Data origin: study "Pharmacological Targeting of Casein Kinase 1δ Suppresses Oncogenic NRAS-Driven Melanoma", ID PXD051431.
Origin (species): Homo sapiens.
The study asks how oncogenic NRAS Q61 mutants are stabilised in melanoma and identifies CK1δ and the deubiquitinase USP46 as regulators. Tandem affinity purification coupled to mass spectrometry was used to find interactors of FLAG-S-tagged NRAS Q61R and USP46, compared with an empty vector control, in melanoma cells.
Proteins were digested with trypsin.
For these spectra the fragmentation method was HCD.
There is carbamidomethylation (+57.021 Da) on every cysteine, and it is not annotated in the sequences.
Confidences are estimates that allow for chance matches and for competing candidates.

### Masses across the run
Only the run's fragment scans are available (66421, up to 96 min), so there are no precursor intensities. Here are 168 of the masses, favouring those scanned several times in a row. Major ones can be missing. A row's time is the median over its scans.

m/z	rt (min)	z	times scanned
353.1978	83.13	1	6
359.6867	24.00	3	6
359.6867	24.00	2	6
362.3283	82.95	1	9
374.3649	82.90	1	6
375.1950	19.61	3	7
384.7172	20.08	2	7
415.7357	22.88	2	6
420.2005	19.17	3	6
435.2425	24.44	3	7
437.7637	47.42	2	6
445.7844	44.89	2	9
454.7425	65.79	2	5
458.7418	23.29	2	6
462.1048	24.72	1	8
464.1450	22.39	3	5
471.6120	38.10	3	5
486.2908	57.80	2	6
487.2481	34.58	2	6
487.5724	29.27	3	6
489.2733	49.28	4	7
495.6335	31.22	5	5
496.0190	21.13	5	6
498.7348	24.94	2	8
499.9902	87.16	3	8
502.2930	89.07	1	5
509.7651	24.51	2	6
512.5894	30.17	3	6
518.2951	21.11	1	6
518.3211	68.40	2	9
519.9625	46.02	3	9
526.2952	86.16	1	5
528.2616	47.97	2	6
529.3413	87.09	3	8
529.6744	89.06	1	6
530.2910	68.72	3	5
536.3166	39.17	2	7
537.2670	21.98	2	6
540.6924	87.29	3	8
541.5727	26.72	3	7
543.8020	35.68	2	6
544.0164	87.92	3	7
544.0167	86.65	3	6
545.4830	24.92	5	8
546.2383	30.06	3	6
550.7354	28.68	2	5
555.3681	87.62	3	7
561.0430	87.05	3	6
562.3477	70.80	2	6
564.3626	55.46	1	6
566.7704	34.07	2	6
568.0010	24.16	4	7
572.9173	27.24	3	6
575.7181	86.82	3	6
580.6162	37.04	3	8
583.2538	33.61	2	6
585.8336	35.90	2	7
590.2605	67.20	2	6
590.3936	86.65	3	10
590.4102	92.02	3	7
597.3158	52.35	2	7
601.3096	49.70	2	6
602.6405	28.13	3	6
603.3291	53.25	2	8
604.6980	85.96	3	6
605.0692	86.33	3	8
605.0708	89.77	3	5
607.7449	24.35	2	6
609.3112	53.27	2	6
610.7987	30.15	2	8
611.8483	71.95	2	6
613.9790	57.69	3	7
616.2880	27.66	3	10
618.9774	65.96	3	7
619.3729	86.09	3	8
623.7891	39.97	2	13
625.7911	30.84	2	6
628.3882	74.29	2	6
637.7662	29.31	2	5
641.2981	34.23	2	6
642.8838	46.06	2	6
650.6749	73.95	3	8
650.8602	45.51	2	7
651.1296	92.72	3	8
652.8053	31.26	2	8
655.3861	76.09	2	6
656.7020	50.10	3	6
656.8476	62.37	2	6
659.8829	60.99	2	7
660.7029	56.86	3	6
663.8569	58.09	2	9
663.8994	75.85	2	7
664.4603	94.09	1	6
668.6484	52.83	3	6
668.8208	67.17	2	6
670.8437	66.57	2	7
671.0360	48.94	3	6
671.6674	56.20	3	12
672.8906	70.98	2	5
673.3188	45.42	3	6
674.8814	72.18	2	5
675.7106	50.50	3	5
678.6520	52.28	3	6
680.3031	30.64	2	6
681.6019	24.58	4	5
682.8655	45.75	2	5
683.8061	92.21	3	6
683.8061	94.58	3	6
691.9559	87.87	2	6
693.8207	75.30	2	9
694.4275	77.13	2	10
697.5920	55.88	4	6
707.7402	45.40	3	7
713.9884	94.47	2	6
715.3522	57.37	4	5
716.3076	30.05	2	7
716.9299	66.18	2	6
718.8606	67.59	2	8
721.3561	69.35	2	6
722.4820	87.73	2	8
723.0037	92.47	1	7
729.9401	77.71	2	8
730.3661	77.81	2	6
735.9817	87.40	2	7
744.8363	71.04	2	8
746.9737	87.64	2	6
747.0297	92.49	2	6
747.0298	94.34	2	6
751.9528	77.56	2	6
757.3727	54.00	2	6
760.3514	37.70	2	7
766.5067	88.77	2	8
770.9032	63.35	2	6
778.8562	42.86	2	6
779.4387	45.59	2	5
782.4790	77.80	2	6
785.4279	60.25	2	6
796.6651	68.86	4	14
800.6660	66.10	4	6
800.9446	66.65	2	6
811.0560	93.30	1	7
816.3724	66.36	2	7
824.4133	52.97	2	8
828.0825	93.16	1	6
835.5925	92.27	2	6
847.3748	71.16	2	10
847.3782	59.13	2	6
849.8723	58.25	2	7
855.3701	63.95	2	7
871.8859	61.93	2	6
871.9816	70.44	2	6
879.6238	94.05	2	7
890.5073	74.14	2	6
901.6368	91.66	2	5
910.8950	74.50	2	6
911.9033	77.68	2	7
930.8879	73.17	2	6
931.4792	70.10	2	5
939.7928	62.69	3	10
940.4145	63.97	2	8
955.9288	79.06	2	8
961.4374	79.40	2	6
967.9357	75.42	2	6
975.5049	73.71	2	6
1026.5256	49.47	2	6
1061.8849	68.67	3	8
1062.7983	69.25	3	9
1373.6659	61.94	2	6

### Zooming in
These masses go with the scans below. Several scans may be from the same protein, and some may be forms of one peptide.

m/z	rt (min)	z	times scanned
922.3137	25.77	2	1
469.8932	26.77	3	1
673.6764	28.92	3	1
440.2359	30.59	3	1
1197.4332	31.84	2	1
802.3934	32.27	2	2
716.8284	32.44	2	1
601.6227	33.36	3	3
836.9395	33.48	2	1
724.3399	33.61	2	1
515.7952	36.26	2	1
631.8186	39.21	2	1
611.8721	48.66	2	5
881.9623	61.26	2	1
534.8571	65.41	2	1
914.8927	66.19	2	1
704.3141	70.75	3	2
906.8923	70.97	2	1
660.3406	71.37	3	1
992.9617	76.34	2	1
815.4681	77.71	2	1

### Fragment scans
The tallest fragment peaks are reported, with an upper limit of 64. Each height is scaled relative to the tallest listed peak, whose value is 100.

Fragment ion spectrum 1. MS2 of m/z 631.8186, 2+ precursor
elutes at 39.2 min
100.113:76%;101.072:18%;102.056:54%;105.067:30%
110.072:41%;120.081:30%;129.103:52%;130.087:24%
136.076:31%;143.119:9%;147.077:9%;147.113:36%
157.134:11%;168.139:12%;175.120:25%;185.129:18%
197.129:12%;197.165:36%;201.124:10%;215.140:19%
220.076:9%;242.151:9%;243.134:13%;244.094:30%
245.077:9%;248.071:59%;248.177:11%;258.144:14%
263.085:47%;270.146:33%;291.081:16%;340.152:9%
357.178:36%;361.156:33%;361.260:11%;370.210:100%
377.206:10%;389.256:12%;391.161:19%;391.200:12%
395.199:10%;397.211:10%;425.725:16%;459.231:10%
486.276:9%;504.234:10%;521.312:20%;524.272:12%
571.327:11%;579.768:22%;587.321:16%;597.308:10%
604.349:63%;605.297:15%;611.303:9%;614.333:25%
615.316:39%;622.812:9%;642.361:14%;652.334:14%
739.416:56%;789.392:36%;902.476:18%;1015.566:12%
Peptide candidates:
#1 SCLLHQFTEK (high, 99%)
Source protein: Ras-related protein Rab-14 (RAB14, P61106)
Identified fragments: {"Imm-Q": 101.072, "Imm-E": 102.056, "Imm-H": 110.072, "Imm-F": 120.081, "y1-H2O": 129.103, "y1-NH3": 130.087, "y1": 147.113, "a2": 220.076, "b2": 248.071, "y2-H2O": 258.144, "b3": 361.156, "y3": 377.206, "y6++": 395.199, "y4": 524.272, "b5": 611.303, "precursor-H2O++": 622.812, "y5": 652.334, "y6": 789.392, "y7": 902.476, "y8": 1015.566}

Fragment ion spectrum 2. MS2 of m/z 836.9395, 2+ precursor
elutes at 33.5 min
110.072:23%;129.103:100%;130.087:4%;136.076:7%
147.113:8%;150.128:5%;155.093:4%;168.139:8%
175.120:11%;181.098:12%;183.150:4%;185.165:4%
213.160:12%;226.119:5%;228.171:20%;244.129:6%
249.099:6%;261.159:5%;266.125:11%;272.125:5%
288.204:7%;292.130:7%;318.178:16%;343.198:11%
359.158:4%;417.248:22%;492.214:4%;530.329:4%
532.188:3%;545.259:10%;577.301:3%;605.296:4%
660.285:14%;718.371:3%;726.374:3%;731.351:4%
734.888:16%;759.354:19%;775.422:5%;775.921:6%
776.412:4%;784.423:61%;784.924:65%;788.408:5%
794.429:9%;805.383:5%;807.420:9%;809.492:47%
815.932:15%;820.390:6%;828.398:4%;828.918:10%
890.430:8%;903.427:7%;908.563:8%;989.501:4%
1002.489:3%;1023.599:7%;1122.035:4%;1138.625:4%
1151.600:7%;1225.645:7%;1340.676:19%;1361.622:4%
Peptide candidates:
#1 VLVSSGQVDTGQQQAR (low, 60%)
Source protein: WD repeat-containing protein 62 (WDR62, O43379), if the peptide is right
Identified fragments: {"y1": 175.120, "a2": 185.165, "b2": 213.160, "y7": 788.408, "y8": 903.427, "y9": 1002.489, "y13": 1361.622}

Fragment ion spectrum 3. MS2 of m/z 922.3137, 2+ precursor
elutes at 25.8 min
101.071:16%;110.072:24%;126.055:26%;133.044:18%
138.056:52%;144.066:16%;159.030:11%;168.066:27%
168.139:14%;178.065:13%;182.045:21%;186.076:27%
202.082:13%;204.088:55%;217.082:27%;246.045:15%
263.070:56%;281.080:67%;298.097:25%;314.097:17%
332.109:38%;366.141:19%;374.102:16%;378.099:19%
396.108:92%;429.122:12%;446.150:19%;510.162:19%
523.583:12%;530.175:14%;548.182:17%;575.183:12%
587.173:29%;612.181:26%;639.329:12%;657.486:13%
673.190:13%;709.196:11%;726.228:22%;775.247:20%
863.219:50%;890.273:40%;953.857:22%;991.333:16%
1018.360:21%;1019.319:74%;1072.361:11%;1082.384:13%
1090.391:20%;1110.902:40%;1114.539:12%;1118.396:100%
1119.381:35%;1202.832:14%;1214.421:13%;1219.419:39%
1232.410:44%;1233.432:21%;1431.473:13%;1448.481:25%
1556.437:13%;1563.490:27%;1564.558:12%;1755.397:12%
Peptide candidates:
#1 HCECSTDEVNSEDM[Oxidation]D (high, 99%)
Source protein: Integrin beta-1 (ITGB1, P05556)
Identified fragments: {"Imm-H": 110.072, "Imm-C(cam)": 133.044, "internal NS": 202.082, "y2-CH4SO": 217.082, "y2-H2O": 263.070, "y2": 281.080, "b2": 298.097, "y3-CH4SO": 332.109, "y3-H2O": 378.099, "y3": 396.108, "internal NSED": 446.150, "b8++": 510.162, "y5-CH4SO": 548.182, "b4": 587.173, "y5": 612.181, "y6-NH3": 709.196, "y6": 726.228, "b6": 775.247, "b7": 890.273, "b8": 1019.319, "a9": 1090.391, "b9": 1118.396, "b10-H2O": 1214.421, "b10": 1232.410, "b12-NH3": 1431.473, "b12": 1448.481}

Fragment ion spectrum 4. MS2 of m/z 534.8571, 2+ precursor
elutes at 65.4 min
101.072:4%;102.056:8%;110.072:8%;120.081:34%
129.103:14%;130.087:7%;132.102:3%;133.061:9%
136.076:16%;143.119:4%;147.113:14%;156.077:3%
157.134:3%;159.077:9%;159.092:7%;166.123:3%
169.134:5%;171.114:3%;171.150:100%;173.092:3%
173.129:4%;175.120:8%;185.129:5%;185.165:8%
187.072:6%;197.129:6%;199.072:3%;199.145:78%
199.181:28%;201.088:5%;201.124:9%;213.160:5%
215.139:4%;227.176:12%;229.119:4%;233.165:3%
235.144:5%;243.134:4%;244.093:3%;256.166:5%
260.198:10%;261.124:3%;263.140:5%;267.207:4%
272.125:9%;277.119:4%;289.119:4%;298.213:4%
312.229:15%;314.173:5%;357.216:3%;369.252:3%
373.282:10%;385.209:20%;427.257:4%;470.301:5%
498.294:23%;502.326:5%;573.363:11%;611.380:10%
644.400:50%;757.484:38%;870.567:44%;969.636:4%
Peptide candidates:
#1 VVIIAAELLK (high, 99%)
Source protein: T-complex protein 1 subunit alpha (TCP1, P17987)
Identified fragments: {"Imm-E": 102.056, "y1-H2O": 129.103, "y1-NH3": 130.087, "y1": 147.113, "internal IA-CO": 157.134, "a2": 171.150, "internal AE-CO": 173.092, "internal IA": 185.129, "internal VI-CO": 185.165, "b2": 199.145, "internal II-CO": 199.181, "internal AE": 201.088, "internal VI": 213.160, "internal EL-CO": 215.139, "internal II": 227.176, "internal EL": 243.134, "internal IAA": 256.166, "y2": 260.198, "internal AAE": 272.125, "internal IIA": 298.213, "b3": 312.229, "internal AEL": 314.173, "internal IIAA": 369.252, "y3": 373.282, "internal IAAE": 385.209, "internal AELL": 427.257, "y4": 502.326, "y5": 573.363, "y6": 644.400, "y7": 757.484, "y8": 870.567, "y9": 969.636}

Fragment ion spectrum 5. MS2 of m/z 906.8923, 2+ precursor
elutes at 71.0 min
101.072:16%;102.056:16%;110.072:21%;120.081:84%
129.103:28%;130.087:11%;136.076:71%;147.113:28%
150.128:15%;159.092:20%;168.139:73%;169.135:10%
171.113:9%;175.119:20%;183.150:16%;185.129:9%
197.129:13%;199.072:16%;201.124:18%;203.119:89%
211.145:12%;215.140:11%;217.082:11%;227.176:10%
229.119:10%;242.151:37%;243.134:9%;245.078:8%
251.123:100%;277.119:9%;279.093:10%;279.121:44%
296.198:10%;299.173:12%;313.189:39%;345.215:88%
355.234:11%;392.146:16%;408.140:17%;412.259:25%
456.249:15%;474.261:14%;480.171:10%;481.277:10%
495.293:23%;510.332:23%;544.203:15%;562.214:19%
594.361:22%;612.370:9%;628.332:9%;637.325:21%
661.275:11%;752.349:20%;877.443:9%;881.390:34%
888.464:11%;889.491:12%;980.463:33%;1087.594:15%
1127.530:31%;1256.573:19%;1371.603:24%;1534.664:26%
Peptide candidates:
#1 FMYDEFVEDYEPTK (high, 99%)
Source protein: Ras-related protein Ral-A (RALA, P11233) (or a close relative)
Identified fragments: {"Imm-E": 102.056, "Imm-F": 120.081, "y1-H2O": 129.103, "y1-NH3": 130.087, "Imm-Y": 136.076, "y1": 147.113, "internal VE-CO": 201.124, "internal DE-CO": 217.082, "internal VE": 229.119, "internal DE": 245.078, "a2": 251.123, "internal EF": 277.119, "b2": 279.121, "y3": 345.215, "internal DEF": 392.146, "internal YDE": 408.140, "y4-H2O": 456.249, "y4": 474.261, "y5": 637.325, "y6": 752.349, "y7": 881.390, "y8": 980.463, "y9": 1127.530, "y10": 1256.573, "y11": 1371.603, "y12": 1534.664}

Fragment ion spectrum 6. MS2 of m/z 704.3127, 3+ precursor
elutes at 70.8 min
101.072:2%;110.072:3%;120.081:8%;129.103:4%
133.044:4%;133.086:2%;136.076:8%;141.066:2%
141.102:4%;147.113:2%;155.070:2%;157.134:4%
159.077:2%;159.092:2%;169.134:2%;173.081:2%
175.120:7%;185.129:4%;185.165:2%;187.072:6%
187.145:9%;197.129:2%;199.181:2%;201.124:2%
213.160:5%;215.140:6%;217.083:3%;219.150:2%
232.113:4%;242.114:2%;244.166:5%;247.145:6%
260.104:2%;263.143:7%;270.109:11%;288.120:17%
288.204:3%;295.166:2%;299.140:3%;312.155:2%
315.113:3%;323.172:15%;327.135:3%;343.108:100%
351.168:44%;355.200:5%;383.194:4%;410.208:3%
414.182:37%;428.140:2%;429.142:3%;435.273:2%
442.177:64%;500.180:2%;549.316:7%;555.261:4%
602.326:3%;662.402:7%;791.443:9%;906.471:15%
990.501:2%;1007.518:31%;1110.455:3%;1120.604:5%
Peptide candidates: no confident match

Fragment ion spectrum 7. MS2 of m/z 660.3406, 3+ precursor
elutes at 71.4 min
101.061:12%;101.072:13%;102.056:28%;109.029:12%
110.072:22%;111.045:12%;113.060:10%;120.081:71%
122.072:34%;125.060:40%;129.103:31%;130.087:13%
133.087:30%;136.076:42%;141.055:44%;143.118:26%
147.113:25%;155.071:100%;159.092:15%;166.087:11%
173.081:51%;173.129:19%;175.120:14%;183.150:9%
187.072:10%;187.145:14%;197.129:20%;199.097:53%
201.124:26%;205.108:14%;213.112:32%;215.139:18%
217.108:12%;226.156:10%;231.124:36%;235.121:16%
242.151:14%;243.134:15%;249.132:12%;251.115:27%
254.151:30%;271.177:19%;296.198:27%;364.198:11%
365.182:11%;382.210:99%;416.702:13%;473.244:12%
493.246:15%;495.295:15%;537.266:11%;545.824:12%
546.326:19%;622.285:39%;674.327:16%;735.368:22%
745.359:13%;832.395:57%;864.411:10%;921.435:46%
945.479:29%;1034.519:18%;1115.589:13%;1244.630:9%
Peptide candidates: no reliable match

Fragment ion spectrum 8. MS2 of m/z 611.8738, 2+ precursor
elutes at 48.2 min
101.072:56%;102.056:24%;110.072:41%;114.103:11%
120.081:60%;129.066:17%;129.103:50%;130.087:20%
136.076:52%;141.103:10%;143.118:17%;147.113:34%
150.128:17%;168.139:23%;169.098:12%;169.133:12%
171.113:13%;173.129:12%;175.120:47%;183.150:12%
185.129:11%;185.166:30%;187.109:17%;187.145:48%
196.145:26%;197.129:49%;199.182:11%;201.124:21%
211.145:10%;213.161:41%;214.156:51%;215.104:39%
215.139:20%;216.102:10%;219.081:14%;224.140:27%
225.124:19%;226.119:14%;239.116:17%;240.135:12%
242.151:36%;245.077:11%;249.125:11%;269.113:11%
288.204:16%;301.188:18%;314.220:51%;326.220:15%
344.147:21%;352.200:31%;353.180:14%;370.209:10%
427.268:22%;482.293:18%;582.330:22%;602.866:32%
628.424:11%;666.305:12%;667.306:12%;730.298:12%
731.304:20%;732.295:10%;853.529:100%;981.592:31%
Peptide candidates:
#1 QIQPQQLVLR (high, 99%)
Source protein: Integrin beta-1 (ITGB1, P05556)
Identified fragments: {"a1": 101.072, "y1": 175.120, "a2": 214.156, "b2-H2O": 224.140, "b2-NH3": 225.124, "b2": 242.151, "y2": 288.204, "b3-H2O": 352.200, "b3-NH3": 353.180, "b3": 370.209, "y7++": 427.268, "precursor-H2O++": 602.866, "y7": 853.529, "y8": 981.592}

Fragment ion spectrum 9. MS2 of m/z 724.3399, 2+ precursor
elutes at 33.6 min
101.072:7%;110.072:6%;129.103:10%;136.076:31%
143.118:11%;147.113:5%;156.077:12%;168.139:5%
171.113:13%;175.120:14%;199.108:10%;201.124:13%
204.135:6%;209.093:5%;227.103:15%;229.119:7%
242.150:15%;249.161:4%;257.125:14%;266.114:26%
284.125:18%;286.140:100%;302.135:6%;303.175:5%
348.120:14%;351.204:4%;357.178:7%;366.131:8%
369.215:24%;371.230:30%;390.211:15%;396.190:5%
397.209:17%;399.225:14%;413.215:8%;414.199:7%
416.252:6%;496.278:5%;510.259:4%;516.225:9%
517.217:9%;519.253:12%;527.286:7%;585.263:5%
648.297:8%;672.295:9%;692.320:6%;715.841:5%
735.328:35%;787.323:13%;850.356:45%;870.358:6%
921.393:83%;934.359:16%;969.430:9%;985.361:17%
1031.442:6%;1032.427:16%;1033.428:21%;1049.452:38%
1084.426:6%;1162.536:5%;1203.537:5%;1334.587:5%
Peptide candidates:
#1 LGDLQADSEESQR (high, 99%)
Source protein: Unconventional myosin-XVIIIa (MYO18A, Q92614)
Identified fragments: {"Imm-Q": 101.072, "a2": 143.118, "b2": 171.113, "y1": 175.120, "internal DL-CO": 201.124, "internal DL": 229.119, "internal LQ": 242.150, "b3": 286.140, "y2": 303.175, "internal DLQ": 357.178, "a4": 371.230, "y3": 390.211, "b4": 399.225, "internal GDLQ": 414.199, "b5-NH3": 510.259, "y9-H2O++": 516.225, "y4": 519.253, "b5": 527.286, "y5": 648.297, "y6": 735.328, "y7": 850.356, "y8": 921.393, "y9-H2O": 1031.442, "y9-NH3": 1032.427, "y9": 1049.452, "y10": 1162.536, "y12": 1334.587}

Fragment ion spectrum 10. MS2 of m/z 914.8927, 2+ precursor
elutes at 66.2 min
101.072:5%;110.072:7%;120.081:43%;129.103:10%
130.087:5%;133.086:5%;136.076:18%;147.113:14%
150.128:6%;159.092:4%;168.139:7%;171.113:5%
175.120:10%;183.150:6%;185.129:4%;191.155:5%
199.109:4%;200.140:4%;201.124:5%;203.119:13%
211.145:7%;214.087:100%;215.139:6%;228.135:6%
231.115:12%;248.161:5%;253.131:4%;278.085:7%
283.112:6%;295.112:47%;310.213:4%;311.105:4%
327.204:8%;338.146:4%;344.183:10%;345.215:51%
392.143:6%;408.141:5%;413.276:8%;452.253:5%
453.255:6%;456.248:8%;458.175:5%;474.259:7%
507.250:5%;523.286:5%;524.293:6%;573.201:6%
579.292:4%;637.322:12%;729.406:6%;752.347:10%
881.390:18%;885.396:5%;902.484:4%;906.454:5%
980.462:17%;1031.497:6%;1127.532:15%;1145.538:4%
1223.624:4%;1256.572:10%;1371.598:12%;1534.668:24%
Compared with scan 5, the neutral mass is about 16.00 Da heavier. The peaks in common include that scan's y5, y6, y7, y8, y9, y10, y11 and y12.
Peptide candidates:
#1 FM[Oxidation]YDEFVEDYEPTK (high, 99%)
Source protein: Ras-related protein Ral-A (RALA, P11233) (or a close relative)
Identified fragments: {"Imm-F": 120.081, "y1-H2O": 129.103, "y1-NH3": 130.087, "Imm-Y": 136.076, "y1": 147.113, "internal PT-CO": 171.113, "internal PT": 199.109, "b2-CH4SO": 231.115, "y2": 248.161, "internal M[Oxidation]Y-CO": 283.112, "b2": 295.112, "internal M[Oxidation]Y": 311.105, "y3-H2O": 327.204, "y3": 345.215, "internal YDE": 408.141, "y4-H2O": 456.248, "b3": 458.175, "y4": 474.259, "b4": 573.201, "y5": 637.322, "y6": 752.347, "y7": 881.390, "y8": 980.462, "y9": 1127.532, "y10": 1256.572, "y11": 1371.598, "y12": 1534.668}

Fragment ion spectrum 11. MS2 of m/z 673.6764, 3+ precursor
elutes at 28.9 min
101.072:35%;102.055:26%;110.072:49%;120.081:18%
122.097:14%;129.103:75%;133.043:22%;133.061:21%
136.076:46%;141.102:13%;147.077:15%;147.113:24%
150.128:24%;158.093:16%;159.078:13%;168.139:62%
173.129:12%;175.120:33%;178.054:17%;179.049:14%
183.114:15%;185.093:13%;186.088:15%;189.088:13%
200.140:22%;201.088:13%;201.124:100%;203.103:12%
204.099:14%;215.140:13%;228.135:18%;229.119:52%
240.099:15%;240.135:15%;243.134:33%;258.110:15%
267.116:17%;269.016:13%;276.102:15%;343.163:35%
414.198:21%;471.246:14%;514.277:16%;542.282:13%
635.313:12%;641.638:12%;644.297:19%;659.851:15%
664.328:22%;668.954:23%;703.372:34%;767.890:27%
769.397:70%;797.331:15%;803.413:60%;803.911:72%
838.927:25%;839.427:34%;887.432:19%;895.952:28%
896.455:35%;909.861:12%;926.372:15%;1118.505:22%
Peptide candidates:
#1 DLNAAESGVQHKPSAPQGGR (fairly high, 90%)
Source protein: Ras-related protein Rab-14 (RAB14, P61106)
Identified fragments: {"Imm-Q": 101.072, "Imm-E": 102.055, "Imm-H": 110.072, "y1-NH3": 158.093, "y1": 175.120, "a2": 201.124, "b2": 229.119, "b3": 343.163, "b4": 414.198, "y5": 514.277, "y13++": 659.851, "y14++": 703.372, "y15++": 767.890, "y8": 769.397, "y16++": 803.413, "y16++ isotope": 803.911, "y17++": 838.927, "y17++ isotope": 839.427, "y18-NH3++": 887.432, "y18++": 895.952, "y18++ isotope": 896.455}

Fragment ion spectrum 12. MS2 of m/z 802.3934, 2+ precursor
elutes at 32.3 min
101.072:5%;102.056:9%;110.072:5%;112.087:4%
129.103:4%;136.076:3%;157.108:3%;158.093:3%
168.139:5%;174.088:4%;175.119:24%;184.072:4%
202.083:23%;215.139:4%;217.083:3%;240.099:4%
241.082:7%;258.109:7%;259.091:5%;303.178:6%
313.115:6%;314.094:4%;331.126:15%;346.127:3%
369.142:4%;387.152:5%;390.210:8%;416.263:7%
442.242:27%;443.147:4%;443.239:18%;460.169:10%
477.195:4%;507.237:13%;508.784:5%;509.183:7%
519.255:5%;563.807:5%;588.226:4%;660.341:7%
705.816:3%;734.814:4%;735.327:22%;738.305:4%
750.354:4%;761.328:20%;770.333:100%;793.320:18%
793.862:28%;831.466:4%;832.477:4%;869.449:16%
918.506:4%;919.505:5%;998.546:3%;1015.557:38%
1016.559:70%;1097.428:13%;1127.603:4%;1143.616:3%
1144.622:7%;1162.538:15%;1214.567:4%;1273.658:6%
Compared with scan 9, the neutral mass is about 156.11 Da heavier. Shared peaks include scan 9's y1, y2, y3, y4, y6 and y10. Shifted by that mass: that scan's b3 to 442.242 (b4 here).
Peptide candidates:
#1 RLGDLQADSEESQR (fairly high, 90%)
Source protein: Unconventional myosin-XVIIIa (MYO18A, Q92614)
Identified fragments: {"Imm-Q": 101.072, "Imm-E": 102.056, "Imm-R-NH3": 112.087, "y1-H2O": 157.108, "y1-NH3": 158.093, "y1": 175.119, "y2": 303.178, "internal SEE": 346.127, "y3": 390.210, "b4": 442.242, "y4": 519.255, "y6": 735.327, "b8": 869.449, "y10": 1162.538, "b11": 1214.567}
Probable second peptide in the scan: NSEEQPSGGTTVLQR/2 at m/z 801.89, with b2 202.083, b3 331.126, y3 416.263, b4 460.169, b5 588.226, y8 831.466, y9 918.506, y10 1015.557, y11 1143.616

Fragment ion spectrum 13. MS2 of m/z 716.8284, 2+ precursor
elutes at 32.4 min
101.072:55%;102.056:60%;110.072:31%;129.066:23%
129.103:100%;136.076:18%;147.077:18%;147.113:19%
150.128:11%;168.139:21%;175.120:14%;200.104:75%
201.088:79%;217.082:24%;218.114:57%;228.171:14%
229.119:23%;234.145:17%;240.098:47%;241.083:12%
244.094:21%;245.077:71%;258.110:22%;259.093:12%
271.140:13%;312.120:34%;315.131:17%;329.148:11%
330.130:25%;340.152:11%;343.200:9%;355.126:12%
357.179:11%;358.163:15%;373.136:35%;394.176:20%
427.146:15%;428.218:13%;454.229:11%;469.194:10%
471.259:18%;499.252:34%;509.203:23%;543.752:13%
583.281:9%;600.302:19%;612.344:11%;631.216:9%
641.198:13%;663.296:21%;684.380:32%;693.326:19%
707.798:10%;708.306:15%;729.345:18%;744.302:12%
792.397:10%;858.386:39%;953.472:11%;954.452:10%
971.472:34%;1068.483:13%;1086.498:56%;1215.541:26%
Peptide candidates:
#1 VKDQEEELDEQA (high, 99%)
Source protein: Unconventional myosin-XVIIIa (MYO18A, Q92614)
Identified fragments: {"Imm-Q": 101.072, "Imm-E": 102.056, "y2-H2O": 200.104, "y2-NH3": 201.088, "y2": 218.114, "b2": 228.171, "y3-H2O": 329.148, "y3-NH3": 330.130, "internal ELD-H2O": 340.152, "b3": 343.200, "internal DQE-H2O": 355.126, "internal ELD": 358.163, "internal DQE": 373.136, "b4-NH3": 454.229, "b4": 471.259, "b9++": 543.752, "b5": 600.302, "b11-H2O++": 663.296, "b6": 729.345, "b7": 858.386, "b8-NH3": 954.452, "b8": 971.472, "b9-H2O": 1068.483, "b9": 1086.498, "b10": 1215.541}

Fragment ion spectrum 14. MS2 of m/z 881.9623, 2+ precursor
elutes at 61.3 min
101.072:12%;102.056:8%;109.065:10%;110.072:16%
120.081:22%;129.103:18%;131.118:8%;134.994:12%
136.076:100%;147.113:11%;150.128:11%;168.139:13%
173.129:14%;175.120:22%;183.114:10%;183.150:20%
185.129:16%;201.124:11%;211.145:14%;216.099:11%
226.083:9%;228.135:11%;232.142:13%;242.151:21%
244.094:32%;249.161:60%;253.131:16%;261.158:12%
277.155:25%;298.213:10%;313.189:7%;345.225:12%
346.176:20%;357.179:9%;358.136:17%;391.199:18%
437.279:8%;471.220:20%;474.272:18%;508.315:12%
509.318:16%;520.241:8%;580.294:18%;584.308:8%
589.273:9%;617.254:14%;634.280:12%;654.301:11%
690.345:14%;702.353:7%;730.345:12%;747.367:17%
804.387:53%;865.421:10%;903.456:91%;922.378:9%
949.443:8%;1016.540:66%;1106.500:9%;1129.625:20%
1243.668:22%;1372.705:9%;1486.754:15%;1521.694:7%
Peptide candidates:
#1 YINENLIVNTDELGR (high, 99%)
Source protein: T-complex protein 1 subunit alpha (TCP1, P17987)
Identified fragments: {"Imm-E": 102.056, "Imm-Y": 136.076, "y1": 175.120, "internal NT": 216.099, "internal NE-H2O": 226.083, "internal IN": 228.135, "y2": 232.142, "internal NE": 244.094, "a2": 249.161, "b2": 277.155, "y3": 345.225, "internal INE": 357.179, "internal NEN": 358.136, "b3": 391.199, "internal INEN": 471.220, "y4": 474.272, "b4": 520.241, "b5-NH3": 617.254, "b5": 634.280, "y6": 690.345, "b6-NH3": 730.345, "b6": 747.367, "y7": 804.387, "y8": 903.456, "y9": 1016.540, "y10": 1129.625, "y11": 1243.668, "y12": 1372.705, "y13": 1486.754}

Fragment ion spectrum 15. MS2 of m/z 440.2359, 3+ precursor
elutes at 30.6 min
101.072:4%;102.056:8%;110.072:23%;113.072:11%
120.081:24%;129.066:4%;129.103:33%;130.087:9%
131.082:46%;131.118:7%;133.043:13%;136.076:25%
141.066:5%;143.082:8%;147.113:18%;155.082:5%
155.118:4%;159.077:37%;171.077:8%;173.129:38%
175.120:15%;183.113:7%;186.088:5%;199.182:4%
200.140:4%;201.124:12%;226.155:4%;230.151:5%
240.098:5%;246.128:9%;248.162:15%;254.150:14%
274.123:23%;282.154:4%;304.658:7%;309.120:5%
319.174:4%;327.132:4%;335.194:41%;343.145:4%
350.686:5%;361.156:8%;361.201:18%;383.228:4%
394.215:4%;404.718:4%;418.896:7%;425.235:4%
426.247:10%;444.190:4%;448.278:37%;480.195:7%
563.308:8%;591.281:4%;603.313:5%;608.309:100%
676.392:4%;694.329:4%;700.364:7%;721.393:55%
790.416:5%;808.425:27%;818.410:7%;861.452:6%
Peptide candidates: unknown

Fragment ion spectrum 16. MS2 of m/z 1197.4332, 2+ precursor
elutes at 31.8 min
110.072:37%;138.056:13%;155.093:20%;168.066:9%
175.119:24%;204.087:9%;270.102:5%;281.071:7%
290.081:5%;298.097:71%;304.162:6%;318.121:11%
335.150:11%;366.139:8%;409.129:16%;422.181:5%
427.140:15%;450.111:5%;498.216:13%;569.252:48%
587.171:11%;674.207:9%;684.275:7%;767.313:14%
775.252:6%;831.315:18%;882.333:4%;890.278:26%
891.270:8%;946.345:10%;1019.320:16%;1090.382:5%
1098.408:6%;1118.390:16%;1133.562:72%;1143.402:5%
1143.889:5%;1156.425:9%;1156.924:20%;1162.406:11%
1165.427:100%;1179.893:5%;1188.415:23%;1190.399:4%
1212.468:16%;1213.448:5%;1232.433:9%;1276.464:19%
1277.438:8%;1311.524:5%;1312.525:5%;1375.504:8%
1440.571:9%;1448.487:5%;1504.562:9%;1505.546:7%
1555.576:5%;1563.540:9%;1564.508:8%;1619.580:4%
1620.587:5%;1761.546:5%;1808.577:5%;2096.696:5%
Compared with scan 3, the neutral mass is about 550.24 Da heavier. The peaks in common include that scan's b2, b4, b6, b7, b8, b9 and b10. Shifted by that mass: that scan's y2 to 831.315 (y6 here), y3 to 946.345 (y7 here), y5 to 1162.406 (y9 here), y6 to 1276.464 (y10 here).
Peptide candidates:
#1 HCECSTDEVNSEDM[Oxidation]DAYCR (high, 99%)
Source protein: Integrin beta-1 (ITGB1, P05556)
Identified fragments: {"Imm-H": 110.072, "y1": 175.119, "a2": 270.102, "internal CE": 290.081, "b2": 298.097, "y2-NH3": 318.121, "y2": 335.150, "b3-H2O": 409.129, "b3": 427.140, "internal CEC": 450.111, "y3": 498.216, "y4": 569.252, "b4": 587.171, "b5": 674.207, "y5": 684.275, "y6-CH4SO": 767.313, "b6": 775.252, "y6": 831.315, "b7": 890.278, "y7": 946.345, "b8": 1019.320, "b9": 1118.390, "y9": 1162.406, "precursor-CH4SO++": 1165.427, "precursor-H2O++": 1188.415, "y10-CH4SO": 1212.468, "b10": 1232.433, "y10": 1276.464, "y11-CH4SO": 1311.524, "y11-CH4SO isotope": 1312.525, "y12-CH4SO": 1440.571, "y12": 1504.562, "b13": 1563.540, "b15-NH3": 1808.577}

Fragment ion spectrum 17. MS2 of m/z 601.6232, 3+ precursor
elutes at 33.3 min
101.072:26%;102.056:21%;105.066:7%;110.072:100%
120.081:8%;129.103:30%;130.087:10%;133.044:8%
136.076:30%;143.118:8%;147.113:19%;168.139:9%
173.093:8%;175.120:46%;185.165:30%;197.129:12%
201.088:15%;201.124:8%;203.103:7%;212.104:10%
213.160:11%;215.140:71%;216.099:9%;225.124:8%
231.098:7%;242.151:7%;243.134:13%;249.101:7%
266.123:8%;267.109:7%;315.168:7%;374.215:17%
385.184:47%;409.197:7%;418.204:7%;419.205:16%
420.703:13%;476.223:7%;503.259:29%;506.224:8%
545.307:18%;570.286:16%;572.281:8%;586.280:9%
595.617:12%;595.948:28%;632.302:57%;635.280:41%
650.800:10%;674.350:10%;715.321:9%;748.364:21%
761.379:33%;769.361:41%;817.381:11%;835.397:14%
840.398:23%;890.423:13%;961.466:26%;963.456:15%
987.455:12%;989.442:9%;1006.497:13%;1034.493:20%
Peptide candidates:
#1 RFDSELSQAHEEAQR (high, 99%)
Source protein: Unconventional myosin-XVIIIa (MYO18A, Q92614)
Identified fragments: {"Imm-Q": 101.072, "Imm-E": 102.056, "Imm-H": 110.072, "Imm-F": 120.081, "internal EA-CO": 173.093, "y1": 175.120, "internal EA": 201.088, "internal LS": 201.124, "internal EL-CO": 215.140, "internal SQ": 216.099, "internal EL-H2O": 225.124, "internal EL": 243.134, "internal HE-H2O": 249.101, "internal HE": 267.109, "y3": 374.215, "y6++": 385.184, "b7-H2O++": 409.197, "b7++": 418.204, "b3": 419.205, "y7++": 420.703, "y8-NH3++": 476.223, "y4": 503.259, "b10++": 586.280, "precursor-H2O+++": 595.617, "precursor-NH3+++": 595.948, "y5": 632.302, "b5": 635.280, "b11++": 650.800, "b12++": 715.321, "b6": 748.364, "y6": 769.361, "b7-H2O": 817.381, "b7": 835.397, "y7": 840.398, "b8": 963.456, "a9": 1006.497, "b9": 1034.493}

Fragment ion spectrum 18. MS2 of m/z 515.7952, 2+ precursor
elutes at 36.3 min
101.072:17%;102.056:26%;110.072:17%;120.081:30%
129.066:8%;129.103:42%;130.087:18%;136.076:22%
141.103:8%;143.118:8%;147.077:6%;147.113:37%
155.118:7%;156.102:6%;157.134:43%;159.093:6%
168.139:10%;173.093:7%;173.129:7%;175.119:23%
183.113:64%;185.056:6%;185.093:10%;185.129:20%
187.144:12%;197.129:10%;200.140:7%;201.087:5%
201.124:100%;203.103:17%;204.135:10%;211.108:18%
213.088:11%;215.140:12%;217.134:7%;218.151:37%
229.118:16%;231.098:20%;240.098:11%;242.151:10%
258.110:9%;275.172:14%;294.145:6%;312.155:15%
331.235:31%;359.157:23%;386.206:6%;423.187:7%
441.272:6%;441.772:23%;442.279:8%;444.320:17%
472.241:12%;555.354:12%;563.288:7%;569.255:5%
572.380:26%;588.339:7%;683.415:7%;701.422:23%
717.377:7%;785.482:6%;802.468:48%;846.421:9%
Peptide candidates:
#1 EVTEQILAK (high, 99%)
Source protein: Vesicle-associated membrane protein 7 (VAMP7, P51809)
Identified fragments: {"Imm-Q": 101.072, "a1": 102.056, "y1-H2O": 129.103, "y1-NH3": 130.087, "y1": 147.113, "internal LA-CO": 157.134, "internal LA": 185.129, "y2-H2O": 200.140, "a2": 201.124, "internal TE-CO": 203.103, "b2-H2O": 211.108, "internal TE-H2O": 213.088, "y2": 218.151, "b2": 229.118, "internal TE": 231.098, "internal EQ-H2O": 240.098, "internal QI": 242.151, "internal EQ": 258.110, "b3-H2O": 312.155, "y3": 331.235, "internal TEQ": 359.157, "y4": 444.320, "internal TEQI": 472.241, "y5-NH3": 555.354, "b5-H2O": 569.255, "y5": 572.380, "y6-H2O": 683.415, "y6": 701.422, "y7": 802.468}

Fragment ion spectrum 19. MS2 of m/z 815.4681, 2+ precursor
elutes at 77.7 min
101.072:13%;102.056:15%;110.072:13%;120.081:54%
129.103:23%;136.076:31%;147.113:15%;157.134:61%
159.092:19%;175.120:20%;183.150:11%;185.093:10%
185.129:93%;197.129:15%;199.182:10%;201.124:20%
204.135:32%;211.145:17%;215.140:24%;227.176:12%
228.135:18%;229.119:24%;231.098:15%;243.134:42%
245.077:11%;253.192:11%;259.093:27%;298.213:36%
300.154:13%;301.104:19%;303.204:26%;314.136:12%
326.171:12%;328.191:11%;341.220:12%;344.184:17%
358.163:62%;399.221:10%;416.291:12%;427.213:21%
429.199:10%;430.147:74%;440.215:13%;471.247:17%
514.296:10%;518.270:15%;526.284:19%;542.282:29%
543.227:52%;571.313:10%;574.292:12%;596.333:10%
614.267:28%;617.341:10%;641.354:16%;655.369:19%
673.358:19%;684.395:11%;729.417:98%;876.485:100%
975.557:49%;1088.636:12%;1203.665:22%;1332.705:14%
Peptide candidates:
#1 AILEDLVFPSEIVGK (high, 99%)
Source protein: Small ribosomal subunit protein eS7 (RPS7, P62081)
Identified fragments: {"Imm-E": 102.056, "Imm-F": 120.081, "y1-H2O": 129.103, "y1": 147.113, "a2": 157.134, "internal PS": 185.093, "b2": 185.129, "internal IL-CO": 199.182, "internal DL-CO": 201.124, "y2": 204.135, "internal LE-CO": 215.140, "internal IL": 227.176, "internal DL": 229.119, "internal LE": 243.134, "internal ED": 245.077, "b3": 298.213, "y3": 303.204, "internal PSE": 314.136, "internal DLV": 328.191, "internal LED": 358.163, "y4": 416.291, "internal ILED": 471.247, "b5": 542.282, "b6": 655.369, "y7": 729.417, "y8": 876.485, "y9": 975.557, "y10": 1088.636, "y11": 1203.665, "y12": 1332.705}

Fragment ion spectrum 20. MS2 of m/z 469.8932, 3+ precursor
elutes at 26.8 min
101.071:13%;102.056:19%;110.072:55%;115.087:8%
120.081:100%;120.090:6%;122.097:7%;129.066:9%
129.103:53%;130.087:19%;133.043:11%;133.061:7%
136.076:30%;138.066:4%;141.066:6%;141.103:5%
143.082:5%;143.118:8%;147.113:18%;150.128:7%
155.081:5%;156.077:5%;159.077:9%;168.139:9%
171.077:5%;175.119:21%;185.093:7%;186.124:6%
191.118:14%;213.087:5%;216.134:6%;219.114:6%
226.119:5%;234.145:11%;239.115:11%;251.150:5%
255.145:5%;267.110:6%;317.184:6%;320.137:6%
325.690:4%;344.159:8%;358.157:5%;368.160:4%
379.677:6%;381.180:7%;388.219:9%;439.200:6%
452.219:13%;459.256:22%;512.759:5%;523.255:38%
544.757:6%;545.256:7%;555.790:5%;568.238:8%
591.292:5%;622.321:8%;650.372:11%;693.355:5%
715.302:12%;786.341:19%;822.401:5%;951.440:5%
Peptide candidates:
#1 FATHEEAVAAM[Oxidation]SK (high, 99%)
Source protein: Heterogeneous nuclear ribonucleoprotein F (HNRNPF, P52597)
Identified fragments: {"Imm-E": 102.056, "Imm-H": 110.072, "internal AA-CO": 115.087, "Imm-F": 120.081, "y1-H2O": 129.103, "y1-NH3": 130.087, "internal AA": 143.082, "y1": 147.113, "a2": 191.118, "y2-H2O": 216.134, "b2": 219.114, "y2": 234.145, "internal TH": 239.115, "internal HE": 267.110, "y3-CH4SO": 317.184, "b6++": 358.157, "internal THE": 368.160, "y3": 381.180, "y4-CH4SO": 388.219, "y4": 452.219, "y5-CH4SO": 459.256, "y10-CH4SO++": 512.759, "y5": 523.255, "y10++": 544.757, "y10++ isotope": 545.256, "y6": 622.321, "y7": 693.355, "b6": 715.302, "b7": 786.341, "y8": 822.401, "y9": 951.440}

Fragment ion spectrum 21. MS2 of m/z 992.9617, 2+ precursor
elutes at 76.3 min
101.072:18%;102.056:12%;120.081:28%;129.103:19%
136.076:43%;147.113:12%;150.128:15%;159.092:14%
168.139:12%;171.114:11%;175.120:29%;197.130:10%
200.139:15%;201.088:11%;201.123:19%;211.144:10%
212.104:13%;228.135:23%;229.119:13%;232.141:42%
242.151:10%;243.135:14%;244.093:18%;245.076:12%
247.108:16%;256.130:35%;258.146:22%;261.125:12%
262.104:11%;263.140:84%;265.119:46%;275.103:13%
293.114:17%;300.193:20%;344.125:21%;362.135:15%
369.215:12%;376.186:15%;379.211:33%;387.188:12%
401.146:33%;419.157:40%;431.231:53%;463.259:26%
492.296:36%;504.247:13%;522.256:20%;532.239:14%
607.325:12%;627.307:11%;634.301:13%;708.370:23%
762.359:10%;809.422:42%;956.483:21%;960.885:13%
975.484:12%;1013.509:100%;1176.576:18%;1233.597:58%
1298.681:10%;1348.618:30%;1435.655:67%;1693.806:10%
Peptide candidates:
#1 EYSGLSDGYGFTTDLFGR (high, 99%)
Source protein: Heterogeneous nuclear ribonucleoprotein F (HNRNPF, P52597)
Identified fragments: {"a1": 102.056, "Imm-F": 120.081, "Imm-Y": 136.076, "internal GL": 171.114, "y1": 175.120, "internal LS": 201.123, "internal DL": 229.119, "y2": 232.141, "internal SGL": 258.146, "a2": 265.119, "b2-H2O": 275.103, "b2": 293.114, "b3-H2O": 362.135, "internal DLF": 376.186, "y3": 379.211, "b4-H2O": 419.157, "y4": 492.296, "b5-H2O": 532.239, "y5": 607.325, "y6": 708.370, "y7": 809.422, "y8": 956.483, "y9": 1013.509, "y10": 1176.576, "y11": 1233.597, "y12": 1348.618, "y13": 1435.655}

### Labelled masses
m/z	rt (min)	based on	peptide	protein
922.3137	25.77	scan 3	HCECSTDEVNSEDM[Oxidation]D	ITGB1
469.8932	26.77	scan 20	FATHEEAVAAM[Oxidation]SK	HNRNPF
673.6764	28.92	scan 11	DLNAAESGVQHKPSAPQGGR	RAB14
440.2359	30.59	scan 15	unassigned	-
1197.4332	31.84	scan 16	HCECSTDEVNSEDM[Oxidation]DAYCR	ITGB1
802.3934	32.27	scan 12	RLGDLQADSEESQR	MYO18A
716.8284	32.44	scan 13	VKDQEEELDEQA	MYO18A
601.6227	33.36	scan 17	RFDSELSQAHEEAQR	MYO18A
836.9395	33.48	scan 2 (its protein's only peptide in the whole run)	VLVSSGQVDTGQQQAR (uncertain)	WDR62, if the peptide is right (rests on one peptide)
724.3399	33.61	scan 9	LGDLQADSEESQR	MYO18A
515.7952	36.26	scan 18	EVTEQILAK	VAMP7
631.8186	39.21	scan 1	SCLLHQFTEK	RAB14
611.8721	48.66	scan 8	QIQPQQLVLR	ITGB1
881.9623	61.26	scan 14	YINENLIVNTDELGR	TCP1
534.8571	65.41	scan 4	VVIIAAELLK	TCP1
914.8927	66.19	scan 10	FM[Oxidation]YDEFVEDYEPTK	RALA (or a close relative)
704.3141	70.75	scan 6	unassigned	-
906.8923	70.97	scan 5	FMYDEFVEDYEPTK	RALA (or a close relative)
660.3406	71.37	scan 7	unassigned	-
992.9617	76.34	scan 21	EYSGLSDGYGFTTDLFGR	HNRNPF
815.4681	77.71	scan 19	AILEDLVFPSEIVGK	RPS7

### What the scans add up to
- Scans 1 and 11: 2 peptides of Ras-related protein Rab-14 (RAB14, P61106). These scans cover residues 25-34 and 182-201 of its 215 residues.
- Scans 3, 8 and 16: 3 peptides of Integrin beta-1 (ITGB1, P05556). These scans cover residues 113-122 and 499-517 of its 798 residues.
- Scans 4 and 14: 2 peptides of T-complex protein 1 subunit alpha (TCP1, P17987). These scans cover residues 93-102 and 131-145 of its 556 residues.
- Scans 9, 12, 13 and 17: 4 peptides of Unconventional myosin-XVIIIa (MYO18A, Q92614). These scans cover residues 1410-1423, 1462-1476 and 1551-1562 of its 2054 residues.
- Scans 20 and 21: 2 peptides of Heterogeneous nuclear ribonucleoprotein F (HNRNPF, P52597). These scans cover residues 245-262 and 335-347 of its 415 residues.